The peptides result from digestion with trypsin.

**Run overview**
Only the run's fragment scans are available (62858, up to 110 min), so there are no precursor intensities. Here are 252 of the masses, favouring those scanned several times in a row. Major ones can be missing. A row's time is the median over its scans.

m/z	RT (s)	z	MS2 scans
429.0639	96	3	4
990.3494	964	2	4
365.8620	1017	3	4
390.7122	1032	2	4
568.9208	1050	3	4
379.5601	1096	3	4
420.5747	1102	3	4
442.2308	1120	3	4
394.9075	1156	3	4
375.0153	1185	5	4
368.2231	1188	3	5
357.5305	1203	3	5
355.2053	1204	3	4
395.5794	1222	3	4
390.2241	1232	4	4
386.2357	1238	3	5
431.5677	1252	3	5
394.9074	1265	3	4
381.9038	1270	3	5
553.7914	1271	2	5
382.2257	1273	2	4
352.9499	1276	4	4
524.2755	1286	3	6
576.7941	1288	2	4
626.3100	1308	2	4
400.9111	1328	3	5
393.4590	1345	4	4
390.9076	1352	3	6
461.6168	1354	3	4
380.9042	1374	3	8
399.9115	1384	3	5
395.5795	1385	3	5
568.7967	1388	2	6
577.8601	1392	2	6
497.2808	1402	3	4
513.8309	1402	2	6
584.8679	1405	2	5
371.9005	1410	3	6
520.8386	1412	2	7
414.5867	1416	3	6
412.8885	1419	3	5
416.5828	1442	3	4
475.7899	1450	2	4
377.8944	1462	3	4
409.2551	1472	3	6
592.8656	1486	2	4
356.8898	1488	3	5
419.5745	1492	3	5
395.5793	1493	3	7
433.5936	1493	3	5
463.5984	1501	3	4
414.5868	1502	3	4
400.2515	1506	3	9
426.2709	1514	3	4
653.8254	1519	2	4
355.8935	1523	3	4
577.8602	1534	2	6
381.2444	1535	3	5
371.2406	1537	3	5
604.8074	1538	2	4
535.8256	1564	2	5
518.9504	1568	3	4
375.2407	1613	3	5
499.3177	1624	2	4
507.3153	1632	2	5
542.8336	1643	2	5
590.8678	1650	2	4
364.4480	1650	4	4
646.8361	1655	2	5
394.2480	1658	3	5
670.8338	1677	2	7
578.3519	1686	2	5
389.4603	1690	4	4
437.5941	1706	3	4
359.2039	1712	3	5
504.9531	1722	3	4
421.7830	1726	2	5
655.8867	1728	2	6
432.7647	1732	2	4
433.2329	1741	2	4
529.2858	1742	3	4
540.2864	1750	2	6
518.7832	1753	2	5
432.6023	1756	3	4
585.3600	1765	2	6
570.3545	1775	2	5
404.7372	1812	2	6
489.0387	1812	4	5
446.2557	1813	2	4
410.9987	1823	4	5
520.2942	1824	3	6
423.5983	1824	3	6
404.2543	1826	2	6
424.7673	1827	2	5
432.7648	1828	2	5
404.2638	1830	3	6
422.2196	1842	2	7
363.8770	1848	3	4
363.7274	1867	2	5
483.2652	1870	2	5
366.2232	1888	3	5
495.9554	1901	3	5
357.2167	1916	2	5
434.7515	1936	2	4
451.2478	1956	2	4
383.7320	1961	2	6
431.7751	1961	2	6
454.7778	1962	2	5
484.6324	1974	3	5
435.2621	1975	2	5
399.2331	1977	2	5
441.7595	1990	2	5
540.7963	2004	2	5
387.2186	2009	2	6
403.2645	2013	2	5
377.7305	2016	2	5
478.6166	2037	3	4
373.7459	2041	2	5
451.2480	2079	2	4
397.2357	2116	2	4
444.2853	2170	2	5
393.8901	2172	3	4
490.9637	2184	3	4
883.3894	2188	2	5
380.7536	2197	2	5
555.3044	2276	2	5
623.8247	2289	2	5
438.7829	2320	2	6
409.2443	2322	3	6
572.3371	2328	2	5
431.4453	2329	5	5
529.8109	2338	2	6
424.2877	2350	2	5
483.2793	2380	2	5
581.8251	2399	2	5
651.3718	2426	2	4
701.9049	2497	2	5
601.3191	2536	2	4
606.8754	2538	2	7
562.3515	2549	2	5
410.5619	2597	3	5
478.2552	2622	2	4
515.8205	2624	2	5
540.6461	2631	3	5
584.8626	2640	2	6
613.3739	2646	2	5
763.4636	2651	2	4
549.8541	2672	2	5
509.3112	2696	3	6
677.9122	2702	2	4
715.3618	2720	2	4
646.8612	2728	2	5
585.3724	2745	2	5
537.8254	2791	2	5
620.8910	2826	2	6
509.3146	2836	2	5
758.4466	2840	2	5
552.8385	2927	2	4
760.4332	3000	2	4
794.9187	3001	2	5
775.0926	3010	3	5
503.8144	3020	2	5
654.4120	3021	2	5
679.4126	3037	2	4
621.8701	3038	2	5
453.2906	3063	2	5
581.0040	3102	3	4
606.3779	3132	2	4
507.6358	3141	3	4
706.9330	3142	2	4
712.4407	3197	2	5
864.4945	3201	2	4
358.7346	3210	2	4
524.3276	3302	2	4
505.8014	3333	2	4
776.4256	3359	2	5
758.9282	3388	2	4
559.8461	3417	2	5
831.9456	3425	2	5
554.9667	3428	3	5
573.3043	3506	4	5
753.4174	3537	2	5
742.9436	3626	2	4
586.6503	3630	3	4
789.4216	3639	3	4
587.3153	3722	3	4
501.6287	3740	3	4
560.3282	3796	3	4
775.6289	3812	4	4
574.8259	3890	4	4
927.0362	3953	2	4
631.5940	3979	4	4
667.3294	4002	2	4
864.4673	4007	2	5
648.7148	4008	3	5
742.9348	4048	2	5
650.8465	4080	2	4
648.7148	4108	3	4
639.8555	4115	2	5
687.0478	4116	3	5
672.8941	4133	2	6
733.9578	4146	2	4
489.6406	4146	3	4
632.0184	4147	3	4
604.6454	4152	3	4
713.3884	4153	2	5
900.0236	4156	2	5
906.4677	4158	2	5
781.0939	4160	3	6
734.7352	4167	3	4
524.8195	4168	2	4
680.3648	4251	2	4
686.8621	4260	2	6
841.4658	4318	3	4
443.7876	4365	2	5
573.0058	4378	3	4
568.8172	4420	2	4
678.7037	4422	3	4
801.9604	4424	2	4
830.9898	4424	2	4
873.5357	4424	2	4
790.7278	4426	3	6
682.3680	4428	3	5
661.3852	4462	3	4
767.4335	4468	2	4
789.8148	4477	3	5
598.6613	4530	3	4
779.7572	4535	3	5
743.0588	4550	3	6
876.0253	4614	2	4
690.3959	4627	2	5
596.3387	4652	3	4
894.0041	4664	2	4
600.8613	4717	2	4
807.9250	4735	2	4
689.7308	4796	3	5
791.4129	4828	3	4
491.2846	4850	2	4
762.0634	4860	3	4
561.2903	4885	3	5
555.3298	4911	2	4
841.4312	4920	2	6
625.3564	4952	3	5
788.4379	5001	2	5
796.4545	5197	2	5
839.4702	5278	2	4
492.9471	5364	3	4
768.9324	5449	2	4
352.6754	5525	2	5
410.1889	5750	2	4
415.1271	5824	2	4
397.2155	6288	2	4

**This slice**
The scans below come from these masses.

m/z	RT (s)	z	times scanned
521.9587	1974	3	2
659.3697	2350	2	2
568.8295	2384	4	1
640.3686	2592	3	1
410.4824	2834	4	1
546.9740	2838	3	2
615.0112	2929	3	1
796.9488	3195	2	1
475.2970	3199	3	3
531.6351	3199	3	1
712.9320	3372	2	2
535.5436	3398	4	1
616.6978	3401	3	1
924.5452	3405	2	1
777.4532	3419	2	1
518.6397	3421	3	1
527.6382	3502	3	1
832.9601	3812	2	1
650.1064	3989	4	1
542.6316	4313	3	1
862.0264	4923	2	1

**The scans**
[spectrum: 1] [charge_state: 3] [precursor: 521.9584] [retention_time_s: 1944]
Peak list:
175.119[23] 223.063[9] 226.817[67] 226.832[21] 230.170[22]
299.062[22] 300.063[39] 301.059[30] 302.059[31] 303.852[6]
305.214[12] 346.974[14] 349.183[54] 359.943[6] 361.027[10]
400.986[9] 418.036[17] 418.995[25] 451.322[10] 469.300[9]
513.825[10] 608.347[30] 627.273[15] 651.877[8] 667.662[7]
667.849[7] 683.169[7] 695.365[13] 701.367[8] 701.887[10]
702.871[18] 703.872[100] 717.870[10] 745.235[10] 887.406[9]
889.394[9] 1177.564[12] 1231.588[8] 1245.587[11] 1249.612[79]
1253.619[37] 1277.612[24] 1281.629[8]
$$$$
Fragment annotation:
175.119,y1
349.183,y3
627.273,y5
469.300,b3++
608.347,b5++
305.214,whole tag
Top hit: [TMTpro]-AK[TMTpro]EYDSSR - speculative, 30%

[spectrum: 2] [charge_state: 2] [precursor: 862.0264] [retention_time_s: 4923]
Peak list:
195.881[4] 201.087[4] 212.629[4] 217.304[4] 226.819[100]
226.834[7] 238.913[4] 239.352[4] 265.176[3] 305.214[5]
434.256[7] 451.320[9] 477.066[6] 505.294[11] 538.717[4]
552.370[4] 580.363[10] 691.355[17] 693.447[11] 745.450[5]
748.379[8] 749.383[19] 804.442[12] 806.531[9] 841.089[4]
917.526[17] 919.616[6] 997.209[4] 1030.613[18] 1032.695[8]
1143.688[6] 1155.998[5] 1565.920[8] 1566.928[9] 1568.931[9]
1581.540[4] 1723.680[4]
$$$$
Fragment annotation:
451.320,y1
580.363,y2
693.447,y3
806.531,y4
919.616,y5
1032.695,y6
434.256,b1
505.294,b2
691.355,b4
804.442,b5
917.526,b6
1030.613,b7
1143.688,b8
305.214,whole tag
Top hit: [TMTpro]-EAADIILLEK[TMTpro] - firm, 99%

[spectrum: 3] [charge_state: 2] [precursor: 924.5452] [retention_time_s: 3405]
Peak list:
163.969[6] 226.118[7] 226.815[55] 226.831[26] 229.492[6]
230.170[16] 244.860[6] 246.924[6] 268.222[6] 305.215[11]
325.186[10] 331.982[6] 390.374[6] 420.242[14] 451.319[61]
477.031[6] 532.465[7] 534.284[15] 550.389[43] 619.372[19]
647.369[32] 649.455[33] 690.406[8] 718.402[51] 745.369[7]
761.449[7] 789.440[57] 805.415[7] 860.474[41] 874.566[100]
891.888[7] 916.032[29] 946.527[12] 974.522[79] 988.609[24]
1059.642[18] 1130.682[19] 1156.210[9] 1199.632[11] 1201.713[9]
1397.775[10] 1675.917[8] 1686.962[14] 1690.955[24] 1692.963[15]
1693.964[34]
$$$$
Fragment annotation:
451.319,y1
550.389,y2
649.455,y3
874.566,y5
988.609,y6
1059.642,y7
1130.682,y8
1201.713,y9
420.242,b1
534.284,b2
647.369,b3
718.402,b4
789.440,b5
860.474,b6
974.522,b7
1199.632,b9
1397.775,b11
619.372,a3
690.406,a4
761.449,a5
946.527,a7
916.032,p-NH3++
226.118,int PQ
325.186,int PQV
305.215,whole tag
Top hit: [TMTpro]-DNLAAANPQVVK[TMTpro] - firm, 99%

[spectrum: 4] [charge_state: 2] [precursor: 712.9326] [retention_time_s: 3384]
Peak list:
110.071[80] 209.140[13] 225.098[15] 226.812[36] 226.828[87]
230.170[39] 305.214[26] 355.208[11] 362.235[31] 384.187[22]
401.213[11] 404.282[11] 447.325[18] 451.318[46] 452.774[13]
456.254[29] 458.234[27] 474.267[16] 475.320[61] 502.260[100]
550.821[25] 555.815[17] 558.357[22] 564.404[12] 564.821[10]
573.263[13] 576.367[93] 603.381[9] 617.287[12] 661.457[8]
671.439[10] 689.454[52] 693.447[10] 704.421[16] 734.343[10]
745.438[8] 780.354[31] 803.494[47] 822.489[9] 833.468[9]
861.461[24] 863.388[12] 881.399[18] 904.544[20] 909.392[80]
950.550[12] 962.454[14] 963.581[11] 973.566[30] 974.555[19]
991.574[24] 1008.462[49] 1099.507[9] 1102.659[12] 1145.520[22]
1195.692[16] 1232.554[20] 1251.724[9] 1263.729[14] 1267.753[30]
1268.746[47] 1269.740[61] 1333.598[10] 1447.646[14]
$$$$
Fragment annotation:
451.318,y1
564.404,y2
693.447,y3
822.489,y4
950.550,y5
362.235,b1
475.320,b2
603.381,b3
861.461,b5
974.555,b6
447.325,a2
833.468,a5
704.421,p-NH3++
305.214,whole tag
Top hit: [TMTpro]-GIQEQ[Deamidated]LK[TMTpro] - firm, 99%

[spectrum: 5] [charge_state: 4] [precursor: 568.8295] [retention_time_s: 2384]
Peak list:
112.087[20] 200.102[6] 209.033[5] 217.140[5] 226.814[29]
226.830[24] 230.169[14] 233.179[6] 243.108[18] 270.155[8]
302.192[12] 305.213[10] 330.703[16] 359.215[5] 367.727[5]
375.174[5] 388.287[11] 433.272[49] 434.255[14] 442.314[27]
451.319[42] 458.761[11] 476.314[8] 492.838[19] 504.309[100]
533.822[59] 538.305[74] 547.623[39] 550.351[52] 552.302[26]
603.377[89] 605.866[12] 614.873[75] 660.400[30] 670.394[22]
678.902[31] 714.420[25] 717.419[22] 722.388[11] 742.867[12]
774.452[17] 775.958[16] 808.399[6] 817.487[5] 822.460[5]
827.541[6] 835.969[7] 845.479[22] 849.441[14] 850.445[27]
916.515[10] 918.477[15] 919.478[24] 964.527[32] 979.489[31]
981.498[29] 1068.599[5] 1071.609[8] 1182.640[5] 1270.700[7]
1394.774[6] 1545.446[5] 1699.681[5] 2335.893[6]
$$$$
Fragment annotation:
451.319,y1
442.314,y2++
492.838,y3++
550.351,y4++
614.873,y5++
678.902,y6++
714.420,y7++
538.305,y9+++
433.272,b1
504.309,b2
603.377,b3
660.400,b4
717.419,b5
845.479,b6
916.515,b7
605.866,y5-H2O++
670.394,y6-NH3++
476.314,a2
817.487,a6
200.102,int QA
243.108,int GGQ
305.213,whole tag
Top hit: [TMTpro]-QAVGGQAQEDTK[TMTpro]K[TMTpro] - firm, 99%

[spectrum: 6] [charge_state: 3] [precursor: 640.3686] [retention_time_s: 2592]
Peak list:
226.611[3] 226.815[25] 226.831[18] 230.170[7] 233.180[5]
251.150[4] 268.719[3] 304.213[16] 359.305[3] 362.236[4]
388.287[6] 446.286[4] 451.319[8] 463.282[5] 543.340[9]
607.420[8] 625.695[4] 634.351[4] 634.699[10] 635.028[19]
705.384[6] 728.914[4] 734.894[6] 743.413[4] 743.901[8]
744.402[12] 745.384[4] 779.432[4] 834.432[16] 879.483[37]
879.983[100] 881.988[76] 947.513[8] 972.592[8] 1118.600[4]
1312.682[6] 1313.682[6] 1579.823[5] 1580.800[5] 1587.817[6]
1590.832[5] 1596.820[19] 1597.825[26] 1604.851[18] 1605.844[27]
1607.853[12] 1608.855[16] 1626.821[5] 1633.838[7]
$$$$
Fragment annotation:
451.319,y1
607.420,y2
304.213,y2++
972.592,y5
543.340,y6++
728.914,y10++
779.432,y11++
362.236,b1
463.282,b2
634.351,b4
705.384,b5
834.432,b6
947.513,b7
1312.682,b10
734.894,b11++
634.699,p-NH3+++
635.028,p-NH3+++ isotope
1313.682,b10 isotope
Top hit: [TMTpro]-GTGNAEIHLDRK[TMTpro] - firm, 99%

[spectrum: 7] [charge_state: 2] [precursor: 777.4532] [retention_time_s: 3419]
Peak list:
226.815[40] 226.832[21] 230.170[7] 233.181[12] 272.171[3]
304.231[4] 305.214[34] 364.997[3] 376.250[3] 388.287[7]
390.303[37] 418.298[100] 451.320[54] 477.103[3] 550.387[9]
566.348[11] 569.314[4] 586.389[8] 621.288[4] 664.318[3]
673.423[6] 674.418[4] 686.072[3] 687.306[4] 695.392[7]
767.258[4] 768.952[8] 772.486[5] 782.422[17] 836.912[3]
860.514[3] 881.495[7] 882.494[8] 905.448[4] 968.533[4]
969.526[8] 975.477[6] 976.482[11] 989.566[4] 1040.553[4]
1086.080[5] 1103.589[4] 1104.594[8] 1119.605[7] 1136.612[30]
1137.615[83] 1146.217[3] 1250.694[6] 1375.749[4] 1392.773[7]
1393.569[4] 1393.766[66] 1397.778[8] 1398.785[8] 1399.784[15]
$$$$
Fragment annotation:
451.320,y1
566.348,y2
695.392,y3
782.422,y4
881.495,y5
968.533,y6
1136.612,y8
418.298,b1
586.389,b3
673.423,b4
772.486,b5
1103.589,b8
390.303,a1
305.214,whole tag
Top hit: [TMTpro]-LPASVSEDK[TMTpro] - firm, 99%

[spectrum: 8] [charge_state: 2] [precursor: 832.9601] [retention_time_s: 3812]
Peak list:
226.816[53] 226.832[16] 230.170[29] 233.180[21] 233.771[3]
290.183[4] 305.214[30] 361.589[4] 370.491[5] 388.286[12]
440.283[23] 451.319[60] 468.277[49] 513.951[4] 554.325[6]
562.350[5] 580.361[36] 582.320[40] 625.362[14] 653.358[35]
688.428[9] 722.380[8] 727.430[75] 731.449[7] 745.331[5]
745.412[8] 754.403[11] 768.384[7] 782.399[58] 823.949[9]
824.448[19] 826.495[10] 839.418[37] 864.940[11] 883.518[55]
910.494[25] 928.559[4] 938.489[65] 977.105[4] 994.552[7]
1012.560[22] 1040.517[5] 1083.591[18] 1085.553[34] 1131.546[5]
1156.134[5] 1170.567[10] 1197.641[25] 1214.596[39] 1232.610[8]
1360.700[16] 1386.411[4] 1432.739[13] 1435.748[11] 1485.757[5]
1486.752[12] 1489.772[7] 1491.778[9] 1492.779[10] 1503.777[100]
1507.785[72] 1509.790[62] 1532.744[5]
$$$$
Fragment annotation:
451.319,y1
580.361,y2
727.430,y3
826.495,y4
883.518,y5
1012.560,y6
1083.591,y7
1197.641,y8
468.277,b1
582.320,b2
653.358,b3
782.399,b4
839.418,b5
938.489,b6
1085.553,b7
1214.596,b8
562.350,y2-H2O
994.552,y6-H2O
440.283,a1
554.325,a2
625.362,a3
754.403,a4
910.494,a6
823.949,p-H2O++
824.448,p-NH3++
305.214,whole tag
Top hit: [TMTpro]-YNAEGVFEK[TMTpro] - firm, 99%

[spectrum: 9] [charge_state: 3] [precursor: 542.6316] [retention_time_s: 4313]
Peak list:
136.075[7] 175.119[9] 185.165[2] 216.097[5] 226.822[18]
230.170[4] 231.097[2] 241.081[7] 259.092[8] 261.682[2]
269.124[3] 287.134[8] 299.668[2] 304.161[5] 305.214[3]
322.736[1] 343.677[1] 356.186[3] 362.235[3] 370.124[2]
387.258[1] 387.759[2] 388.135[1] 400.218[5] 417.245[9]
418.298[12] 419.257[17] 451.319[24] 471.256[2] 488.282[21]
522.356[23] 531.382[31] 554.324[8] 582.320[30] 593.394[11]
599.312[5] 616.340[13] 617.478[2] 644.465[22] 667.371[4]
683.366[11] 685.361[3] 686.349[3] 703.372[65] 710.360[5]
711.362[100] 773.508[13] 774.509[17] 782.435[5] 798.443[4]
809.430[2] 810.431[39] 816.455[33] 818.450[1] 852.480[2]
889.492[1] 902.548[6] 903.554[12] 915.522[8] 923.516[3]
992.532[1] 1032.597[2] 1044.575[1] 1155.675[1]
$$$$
Fragment annotation:
175.119,y1
304.161,y2
417.245,y3
488.282,y4
616.340,y5
703.372,y6
816.455,y7
915.522,y8
1044.575,y9
362.235,b1
419.257,b2
582.320,b3
711.362,b4
810.431,b5
923.516,b6
287.134,y2-NH3
400.218,y3-NH3
471.256,y4-NH3
599.312,y5-NH3
299.668,y5-H2O++
685.361,y6-H2O
686.349,y6-NH3
343.677,y6-NH3++
798.443,y7-H2O
992.532,b7-H2O
554.324,a3
683.366,a4
782.435,a5
216.097,int SQ
136.075,imm(Y)
305.214,whole tag
Top hit: [TMTpro]-GGYEVLSQALER - firm, 99%
Likely also present: [TMTpro]-LLIEEEAAK[TMTpro], charge 3, m/z 542.00; its peaks: y1 451.319, y2 522.356, b2 531.382, y3 593.394, b3 644.465, b4 773.508, b5 902.548

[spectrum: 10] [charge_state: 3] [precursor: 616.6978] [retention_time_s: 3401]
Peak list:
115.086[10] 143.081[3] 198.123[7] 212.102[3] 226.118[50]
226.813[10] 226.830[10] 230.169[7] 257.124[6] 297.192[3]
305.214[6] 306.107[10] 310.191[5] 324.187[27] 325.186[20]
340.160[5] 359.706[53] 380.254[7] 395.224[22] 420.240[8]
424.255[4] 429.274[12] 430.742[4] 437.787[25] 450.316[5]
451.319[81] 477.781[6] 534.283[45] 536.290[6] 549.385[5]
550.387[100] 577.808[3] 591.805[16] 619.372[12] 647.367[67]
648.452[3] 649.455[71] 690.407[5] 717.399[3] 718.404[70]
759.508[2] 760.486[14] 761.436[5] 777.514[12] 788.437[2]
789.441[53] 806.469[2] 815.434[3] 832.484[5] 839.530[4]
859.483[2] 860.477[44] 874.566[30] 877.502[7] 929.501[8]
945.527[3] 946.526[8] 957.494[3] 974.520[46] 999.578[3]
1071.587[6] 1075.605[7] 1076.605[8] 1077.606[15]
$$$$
Same neutral mass as scan 3, in a different charge state and at about the same time. The peaks in common include scan 3's b4, b5, b6, b7, y1, y2, y3 and y5.
Fragment annotation:
451.319,y1
550.387,y2
649.455,y3
777.514,y4
874.566,y5
437.787,y5++
420.240,b1
534.283,b2
647.367,b3
718.404,b4
789.441,b5
860.477,b6
974.520,b7
759.508,y4-H2O
760.486,y4-NH3
429.274,y5-NH3++
957.494,b7-NH3
619.372,a3
690.407,a4
832.484,a6
946.526,a7
115.086,int AA-CO
143.081,int AA
198.123,int PQ-CO
212.102,int NP
226.118,int PQ
257.124,int AAN
325.186,int PQV
340.160,int NPQ
424.255,int PQVV
305.214,whole tag
Top hit: [TMTpro]-DNLAAANPQVVK[TMTpro] - firm, 99%

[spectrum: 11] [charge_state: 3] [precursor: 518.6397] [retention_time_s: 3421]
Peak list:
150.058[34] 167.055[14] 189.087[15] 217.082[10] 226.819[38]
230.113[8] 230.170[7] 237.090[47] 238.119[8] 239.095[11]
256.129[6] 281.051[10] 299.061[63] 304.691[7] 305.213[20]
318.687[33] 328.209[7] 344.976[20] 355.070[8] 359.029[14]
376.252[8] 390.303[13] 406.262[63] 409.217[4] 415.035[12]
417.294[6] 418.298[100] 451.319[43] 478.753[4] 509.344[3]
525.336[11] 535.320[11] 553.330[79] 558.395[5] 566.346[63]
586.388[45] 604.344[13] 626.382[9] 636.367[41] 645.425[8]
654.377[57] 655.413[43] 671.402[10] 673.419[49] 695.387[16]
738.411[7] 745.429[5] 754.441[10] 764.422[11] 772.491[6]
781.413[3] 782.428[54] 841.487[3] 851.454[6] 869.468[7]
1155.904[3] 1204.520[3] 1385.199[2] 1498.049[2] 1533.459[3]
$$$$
The same neutral mass as scan 7, in a different charge state and at about the same time. Shared peaks include that scan's b1, b3, b4, b5, y1, y2, y3 and y4.
Fragment annotation:
451.319,y1
566.346,y2
695.387,y3
782.428,y4
418.298,b1
586.388,b3
673.419,b4
772.491,b5
655.413,b4-H2O
390.303,a1
558.395,a3
645.425,a4
238.119,int PAS-H2O
256.129,int PAS
305.213,whole tag
Top hit: [TMTpro]-LPASVSEDK[TMTpro] - firm, 99%

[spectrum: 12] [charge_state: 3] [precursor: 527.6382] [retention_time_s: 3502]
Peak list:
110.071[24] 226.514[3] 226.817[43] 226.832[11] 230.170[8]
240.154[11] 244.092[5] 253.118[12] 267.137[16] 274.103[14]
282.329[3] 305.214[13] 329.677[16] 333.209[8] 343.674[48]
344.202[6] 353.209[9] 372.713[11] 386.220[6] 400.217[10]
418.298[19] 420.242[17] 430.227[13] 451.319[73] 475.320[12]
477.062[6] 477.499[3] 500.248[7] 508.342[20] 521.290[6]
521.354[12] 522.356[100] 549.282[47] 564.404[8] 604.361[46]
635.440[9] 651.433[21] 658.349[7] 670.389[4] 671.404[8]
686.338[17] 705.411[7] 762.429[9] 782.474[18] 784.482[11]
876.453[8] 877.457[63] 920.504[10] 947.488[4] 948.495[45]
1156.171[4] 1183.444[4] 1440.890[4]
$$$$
Fragment annotation:
451.319,y1
564.404,y2
651.433,y3
782.474,y4
420.242,b1
549.282,b2
686.338,b3
343.674,b3++
400.217,b4++
500.248,b6-H2O++
521.290,a2
658.349,a3
110.071,imm(H)
305.214,whole tag
Top hit: [TMTpro]-DEHLMSLK[TMTpro] - firm, 99%
Likely also present: [TMTpro]-LGETGDAIAK[TMTpro], charge 3, m/z 528.31; its peaks: b2 475.320, y2 522.356, b3 604.361, y3 635.440, b4 705.411, b5 762.429, b6 877.457, b7 948.495

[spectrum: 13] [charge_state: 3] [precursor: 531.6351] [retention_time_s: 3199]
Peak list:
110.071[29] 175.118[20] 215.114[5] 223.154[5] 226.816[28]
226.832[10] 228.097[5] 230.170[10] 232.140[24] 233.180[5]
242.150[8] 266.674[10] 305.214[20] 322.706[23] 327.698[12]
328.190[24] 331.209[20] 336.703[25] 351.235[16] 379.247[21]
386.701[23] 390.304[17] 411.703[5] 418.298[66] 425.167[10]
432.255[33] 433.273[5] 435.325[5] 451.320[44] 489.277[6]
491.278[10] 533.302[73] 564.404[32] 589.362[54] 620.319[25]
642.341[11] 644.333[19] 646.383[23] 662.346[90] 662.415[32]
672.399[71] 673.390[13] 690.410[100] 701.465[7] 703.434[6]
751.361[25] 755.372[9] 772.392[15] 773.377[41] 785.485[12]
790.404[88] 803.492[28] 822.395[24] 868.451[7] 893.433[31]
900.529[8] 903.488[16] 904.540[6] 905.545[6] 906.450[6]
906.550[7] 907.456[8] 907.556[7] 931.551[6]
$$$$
Fragment annotation:
175.118,y1
232.140,y2
331.209,y3
432.255,y4
533.302,y5
662.346,y6
790.404,y7
903.488,y8
418.298,b1
589.362,b3
690.410,b4
803.492,b5
931.551,b6
215.114,y2-NH3
644.333,y6-H2O
772.392,y7-H2O
773.377,y7-NH3
386.701,y7-H2O++
672.399,b4-H2O
673.390,b4-NH3
785.485,b5-H2O
390.304,a1
662.415,a4
242.150,int LQ
305.214,whole tag
Top hit: [TMTpro]-INGTLQETTVGR - firm, 99%

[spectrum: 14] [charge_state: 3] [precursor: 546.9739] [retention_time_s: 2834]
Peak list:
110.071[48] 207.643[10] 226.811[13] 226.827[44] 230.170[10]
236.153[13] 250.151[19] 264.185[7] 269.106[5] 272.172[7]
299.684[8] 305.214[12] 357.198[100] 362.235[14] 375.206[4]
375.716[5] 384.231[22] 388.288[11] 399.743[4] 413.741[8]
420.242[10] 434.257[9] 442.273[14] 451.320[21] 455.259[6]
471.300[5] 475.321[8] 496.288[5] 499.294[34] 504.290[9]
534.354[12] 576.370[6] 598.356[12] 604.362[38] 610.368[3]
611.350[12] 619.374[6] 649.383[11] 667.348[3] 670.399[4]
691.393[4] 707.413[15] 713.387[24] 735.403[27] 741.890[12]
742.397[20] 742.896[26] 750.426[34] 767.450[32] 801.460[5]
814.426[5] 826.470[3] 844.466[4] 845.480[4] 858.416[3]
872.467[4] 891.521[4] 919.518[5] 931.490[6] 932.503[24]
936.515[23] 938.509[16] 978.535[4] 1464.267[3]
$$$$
Fragment annotation:
272.172,y2
670.399,y5
767.450,y6
384.231,y6++
362.235,b1
475.321,b2
604.362,b3
735.403,b4
872.467,b5
750.426,y6-NH3
375.716,y6-NH3++
576.370,a3
707.413,a4
844.466,a5
496.288,int PLER
110.071,imm(H)
305.214,whole tag
Top hit: [TMTpro]-GLEMHPLERPR - firm, 99%

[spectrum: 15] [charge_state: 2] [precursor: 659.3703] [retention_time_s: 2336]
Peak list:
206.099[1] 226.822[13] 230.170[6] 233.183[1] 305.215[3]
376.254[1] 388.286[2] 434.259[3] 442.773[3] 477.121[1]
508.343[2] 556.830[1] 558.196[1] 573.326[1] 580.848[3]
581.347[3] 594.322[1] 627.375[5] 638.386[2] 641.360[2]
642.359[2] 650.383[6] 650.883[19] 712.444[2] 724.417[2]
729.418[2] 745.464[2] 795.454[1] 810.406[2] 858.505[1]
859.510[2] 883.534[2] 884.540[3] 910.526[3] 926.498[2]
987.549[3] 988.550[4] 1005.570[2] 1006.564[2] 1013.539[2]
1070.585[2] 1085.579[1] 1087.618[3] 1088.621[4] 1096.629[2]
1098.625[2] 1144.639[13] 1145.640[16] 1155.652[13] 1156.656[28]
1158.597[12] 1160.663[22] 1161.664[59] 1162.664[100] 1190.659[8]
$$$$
Fragment annotation:
508.343,y2
724.417,y4
795.454,y5
376.254,b1
594.322,b3
810.406,b5
627.375,p-CH4SO++
305.215,whole tag
Top hit: [TMTpro]-AM[Oxidation]ATN[Deamidated]GK[TMTpro] - speculative, 35%

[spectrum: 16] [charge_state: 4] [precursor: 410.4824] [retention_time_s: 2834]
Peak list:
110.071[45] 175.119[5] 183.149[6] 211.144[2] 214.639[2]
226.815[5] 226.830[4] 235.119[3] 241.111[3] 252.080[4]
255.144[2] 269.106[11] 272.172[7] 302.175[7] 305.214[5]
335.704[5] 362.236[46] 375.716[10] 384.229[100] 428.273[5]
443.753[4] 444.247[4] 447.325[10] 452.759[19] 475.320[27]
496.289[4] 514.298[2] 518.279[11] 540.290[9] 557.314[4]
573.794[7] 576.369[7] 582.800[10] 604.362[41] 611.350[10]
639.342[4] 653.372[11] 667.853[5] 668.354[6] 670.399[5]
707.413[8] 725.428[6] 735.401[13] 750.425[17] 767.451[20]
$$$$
Same neutral mass as scan 14, in a different charge state and at about the same time. Recurring here: scan 14's b1, b2, b3, b4, y2, y5, y6 and y6++.
Fragment annotation:
175.119,y1
272.172,y2
428.273,y3
214.639,y3++
557.314,y4
670.399,y5
335.704,y5++
767.451,y6
384.229,y6++
452.759,y7++
302.175,y7+++
518.279,y8++
582.800,y9++
639.342,y10++
362.236,b1
475.320,b2
604.362,b3
735.401,b4
255.144,y2-NH3
540.290,y4-NH3
653.372,y5-NH3
750.425,y6-NH3
375.716,y6-NH3++
443.753,y7-H2O++
444.247,y7-NH3++
573.794,y9-H2O++
447.325,a2
576.369,a3
183.149,int PL-CO
211.144,int PL
235.119,int HP
241.111,int MH-CO
269.106,int MH
496.289,int PLER
110.071,imm(H)
305.214,whole tag
Top hit: [TMTpro]-GLEMHPLERPR - firm, 99%

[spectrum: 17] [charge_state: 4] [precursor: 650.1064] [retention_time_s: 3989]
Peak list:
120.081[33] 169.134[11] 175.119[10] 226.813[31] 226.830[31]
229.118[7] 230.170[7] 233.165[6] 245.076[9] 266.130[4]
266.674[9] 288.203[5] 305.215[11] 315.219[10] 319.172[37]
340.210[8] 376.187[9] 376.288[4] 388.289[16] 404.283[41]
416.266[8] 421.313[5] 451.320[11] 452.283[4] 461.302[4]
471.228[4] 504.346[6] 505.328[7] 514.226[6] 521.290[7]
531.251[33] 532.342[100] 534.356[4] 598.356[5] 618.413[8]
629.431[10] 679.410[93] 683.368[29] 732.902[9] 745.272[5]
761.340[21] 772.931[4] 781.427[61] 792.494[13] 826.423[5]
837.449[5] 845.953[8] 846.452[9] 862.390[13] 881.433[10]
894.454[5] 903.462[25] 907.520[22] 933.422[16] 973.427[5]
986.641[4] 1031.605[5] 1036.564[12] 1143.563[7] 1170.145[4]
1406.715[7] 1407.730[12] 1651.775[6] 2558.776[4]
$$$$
Fragment annotation:
175.119,y1
319.172,y3
531.251,y5
266.130,y5++
761.340,y7
862.390,y8
933.422,y9
683.368,y10++
732.902,y11++
781.427,y12++
521.290,y12+++
845.953,y13++
903.462,y14++
404.283,b1
532.342,b2
679.410,b3
792.494,b4
907.520,b5
1036.564,b6
514.226,y5-NH3
894.454,y14-H2O++
376.288,a1
504.346,a2
229.118,int ID
245.076,int DE
376.187,int FID
629.431,int PVK[TMTpro]
120.081,imm(F)
305.215,whole tag
846.452,y13++ isotope
Top hit: [TMTpro]-VQFIDEPVK[TMTpro]ATTEPDGSR - firm, 99%

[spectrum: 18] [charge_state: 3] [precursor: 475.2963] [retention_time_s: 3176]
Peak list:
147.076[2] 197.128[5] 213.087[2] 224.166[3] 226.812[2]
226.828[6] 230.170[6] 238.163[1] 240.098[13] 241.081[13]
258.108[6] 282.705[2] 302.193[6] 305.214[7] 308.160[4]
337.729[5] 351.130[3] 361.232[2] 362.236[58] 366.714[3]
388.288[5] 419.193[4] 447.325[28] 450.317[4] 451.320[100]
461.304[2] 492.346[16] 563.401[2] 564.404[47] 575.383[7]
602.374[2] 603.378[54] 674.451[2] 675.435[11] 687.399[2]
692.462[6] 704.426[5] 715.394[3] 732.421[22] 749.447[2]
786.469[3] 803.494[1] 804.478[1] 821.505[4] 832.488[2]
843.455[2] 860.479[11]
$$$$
Compared with scan 4, this peptide measures about 0.98 Da lighter. The peaks in common include that scan's b1, b3, y1 and y2. Shifted by that mass: scan 4's b5 to 860.479, y3 to 692.462, y4 to 821.505.
Fragment annotation:
451.320,y1
564.404,y2
282.705,y2++
692.462,y3
821.505,y4
362.236,b1
603.378,b3
732.421,b4
860.479,b5
674.451,y3-H2O
675.435,y3-NH3
803.494,y4-H2O
804.478,y4-NH3
715.394,b4-NH3
843.455,b5-NH3
447.325,a2
575.383,a3
704.426,a4
832.488,a5
240.098,int QE-H2O
258.108,int QE
305.214,whole tag
Top hit: [TMTpro]-GIQEQLK[TMTpro] - firm, 99%

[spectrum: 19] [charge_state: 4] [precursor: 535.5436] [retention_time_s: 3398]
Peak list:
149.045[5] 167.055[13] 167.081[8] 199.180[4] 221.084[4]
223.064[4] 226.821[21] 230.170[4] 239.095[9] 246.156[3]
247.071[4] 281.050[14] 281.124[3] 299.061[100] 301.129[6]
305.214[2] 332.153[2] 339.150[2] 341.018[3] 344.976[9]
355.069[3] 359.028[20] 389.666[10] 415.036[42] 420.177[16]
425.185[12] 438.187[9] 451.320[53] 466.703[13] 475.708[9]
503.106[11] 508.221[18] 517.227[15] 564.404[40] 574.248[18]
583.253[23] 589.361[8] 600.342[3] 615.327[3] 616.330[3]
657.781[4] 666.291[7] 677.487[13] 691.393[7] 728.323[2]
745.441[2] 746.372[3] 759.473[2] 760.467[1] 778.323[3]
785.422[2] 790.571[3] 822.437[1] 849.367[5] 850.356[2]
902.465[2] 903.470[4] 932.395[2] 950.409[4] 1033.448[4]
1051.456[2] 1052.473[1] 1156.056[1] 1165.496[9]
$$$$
Fragment annotation:
451.320,y1
564.404,y2
677.487,y3
790.571,y4
301.129,b2
438.187,b3
332.153,b5++
778.323,b6
389.666,b6++
849.367,b7
425.185,b7++
950.409,b8
475.708,b8++
1051.456,b9
1165.496,b10
583.253,b10++
420.177,b3-H2O
517.227,b4-H2O
932.395,b8-H2O
466.703,b8-H2O++
1033.448,b9-H2O
574.248,b10-H2O++
666.291,b12-H2O++
305.214,whole tag
Top hit: HYHPQDATTNPSLLLK[TMTpro] - firm, 99%

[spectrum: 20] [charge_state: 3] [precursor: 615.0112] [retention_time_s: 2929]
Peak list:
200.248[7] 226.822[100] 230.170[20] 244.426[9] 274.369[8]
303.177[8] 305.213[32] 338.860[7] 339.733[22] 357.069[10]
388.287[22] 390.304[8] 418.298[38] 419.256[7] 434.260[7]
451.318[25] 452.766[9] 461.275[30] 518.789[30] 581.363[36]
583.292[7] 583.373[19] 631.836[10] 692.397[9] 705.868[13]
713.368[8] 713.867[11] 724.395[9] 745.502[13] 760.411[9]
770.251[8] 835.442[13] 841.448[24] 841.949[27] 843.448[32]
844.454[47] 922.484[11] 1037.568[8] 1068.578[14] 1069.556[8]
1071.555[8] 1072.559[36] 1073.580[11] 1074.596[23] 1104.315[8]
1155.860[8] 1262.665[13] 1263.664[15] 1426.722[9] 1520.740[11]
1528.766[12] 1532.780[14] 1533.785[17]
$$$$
Fragment annotation:
451.318,y1
339.733,y3++
461.275,y5++
518.789,y6++
1262.665,y8
631.836,y8++
713.368,y9++
418.298,b1
581.363,b2
922.484,b5
452.766,y5-NH3++
390.304,a1
305.213,whole tag
713.867,y9++ isotope
1263.664,y8 isotope
Top hit: [TMTpro]-LYPEN[Deamidated]NEARK[TMTpro] - firm, 99%

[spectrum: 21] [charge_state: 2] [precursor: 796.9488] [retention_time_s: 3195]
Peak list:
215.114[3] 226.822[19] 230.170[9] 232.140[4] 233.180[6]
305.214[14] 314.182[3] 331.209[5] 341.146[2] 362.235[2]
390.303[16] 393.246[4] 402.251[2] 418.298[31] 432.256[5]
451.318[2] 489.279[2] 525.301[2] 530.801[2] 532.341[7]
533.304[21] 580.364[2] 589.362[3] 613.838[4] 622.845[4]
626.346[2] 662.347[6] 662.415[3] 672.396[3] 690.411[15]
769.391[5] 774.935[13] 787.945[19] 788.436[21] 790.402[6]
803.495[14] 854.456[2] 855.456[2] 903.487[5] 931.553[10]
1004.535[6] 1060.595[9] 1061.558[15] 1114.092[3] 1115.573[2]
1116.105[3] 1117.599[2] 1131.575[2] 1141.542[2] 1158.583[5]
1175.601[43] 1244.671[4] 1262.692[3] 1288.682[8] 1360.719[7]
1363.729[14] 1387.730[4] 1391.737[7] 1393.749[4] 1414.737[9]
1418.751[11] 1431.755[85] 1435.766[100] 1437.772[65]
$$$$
Same neutral mass as scan 13, at another charge and at about the same time. Recurring here: scan 13's b6, y2, y3, y4, y5, y6, y7 and y8.
Fragment annotation:
232.140,y2
331.209,y3
432.256,y4
533.304,y5
662.347,y6
790.402,y7
903.487,y8
1004.535,y9
1061.558,y10
1175.601,y11
418.298,b1
532.341,b2
589.362,b3
690.411,b4
803.495,b5
931.553,b6
1060.595,b7
1262.692,b9
215.114,y2-NH3
314.182,y3-NH3
1158.583,y11-NH3
672.396,b4-H2O
1244.671,b9-H2O
390.303,a1
662.415,a4
787.945,p-H2O++
788.436,p-NH3++
305.214,whole tag
Top hit: [TMTpro]-INGTLQETTVGR - firm, 99%

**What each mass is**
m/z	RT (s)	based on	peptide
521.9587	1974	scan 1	[TMTpro]-AK[TMTpro]EYDSSR (only a guess)
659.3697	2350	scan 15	[TMTpro]-AM[Oxidation]ATN[Deamidated]GK[TMTpro] (only a guess)
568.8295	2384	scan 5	[TMTpro]-QAVGGQAQEDTK[TMTpro]K[TMTpro]
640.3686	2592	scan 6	[TMTpro]-GTGNAEIHLDRK[TMTpro]
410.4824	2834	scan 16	[TMTpro]-GLEMHPLERPR
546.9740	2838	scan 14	[TMTpro]-GLEMHPLERPR
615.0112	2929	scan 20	[TMTpro]-LYPEN[Deamidated]NEARK[TMTpro]
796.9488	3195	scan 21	[TMTpro]-INGTLQETTVGR
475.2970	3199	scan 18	[TMTpro]-GIQEQLK[TMTpro]
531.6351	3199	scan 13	[TMTpro]-INGTLQETTVGR
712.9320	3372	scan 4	[TMTpro]-GIQEQ[Deamidated]LK[TMTpro]
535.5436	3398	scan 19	HYHPQDATTNPSLLLK[TMTpro]
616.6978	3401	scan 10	[TMTpro]-DNLAAANPQVVK[TMTpro]
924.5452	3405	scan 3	[TMTpro]-DNLAAANPQVVK[TMTpro]
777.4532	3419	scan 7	[TMTpro]-LPASVSEDK[TMTpro]
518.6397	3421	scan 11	[TMTpro]-LPASVSEDK[TMTpro]
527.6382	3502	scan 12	[TMTpro]-DEHLMSLK[TMTpro]
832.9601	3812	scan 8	[TMTpro]-YNAEGVFEK[TMTpro]
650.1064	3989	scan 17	[TMTpro]-VQFIDEPVK[TMTpro]ATTEPDGSR
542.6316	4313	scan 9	[TMTpro]-GGYEVLSQALER
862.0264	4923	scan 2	[TMTpro]-EAADIILLEK[TMTpro]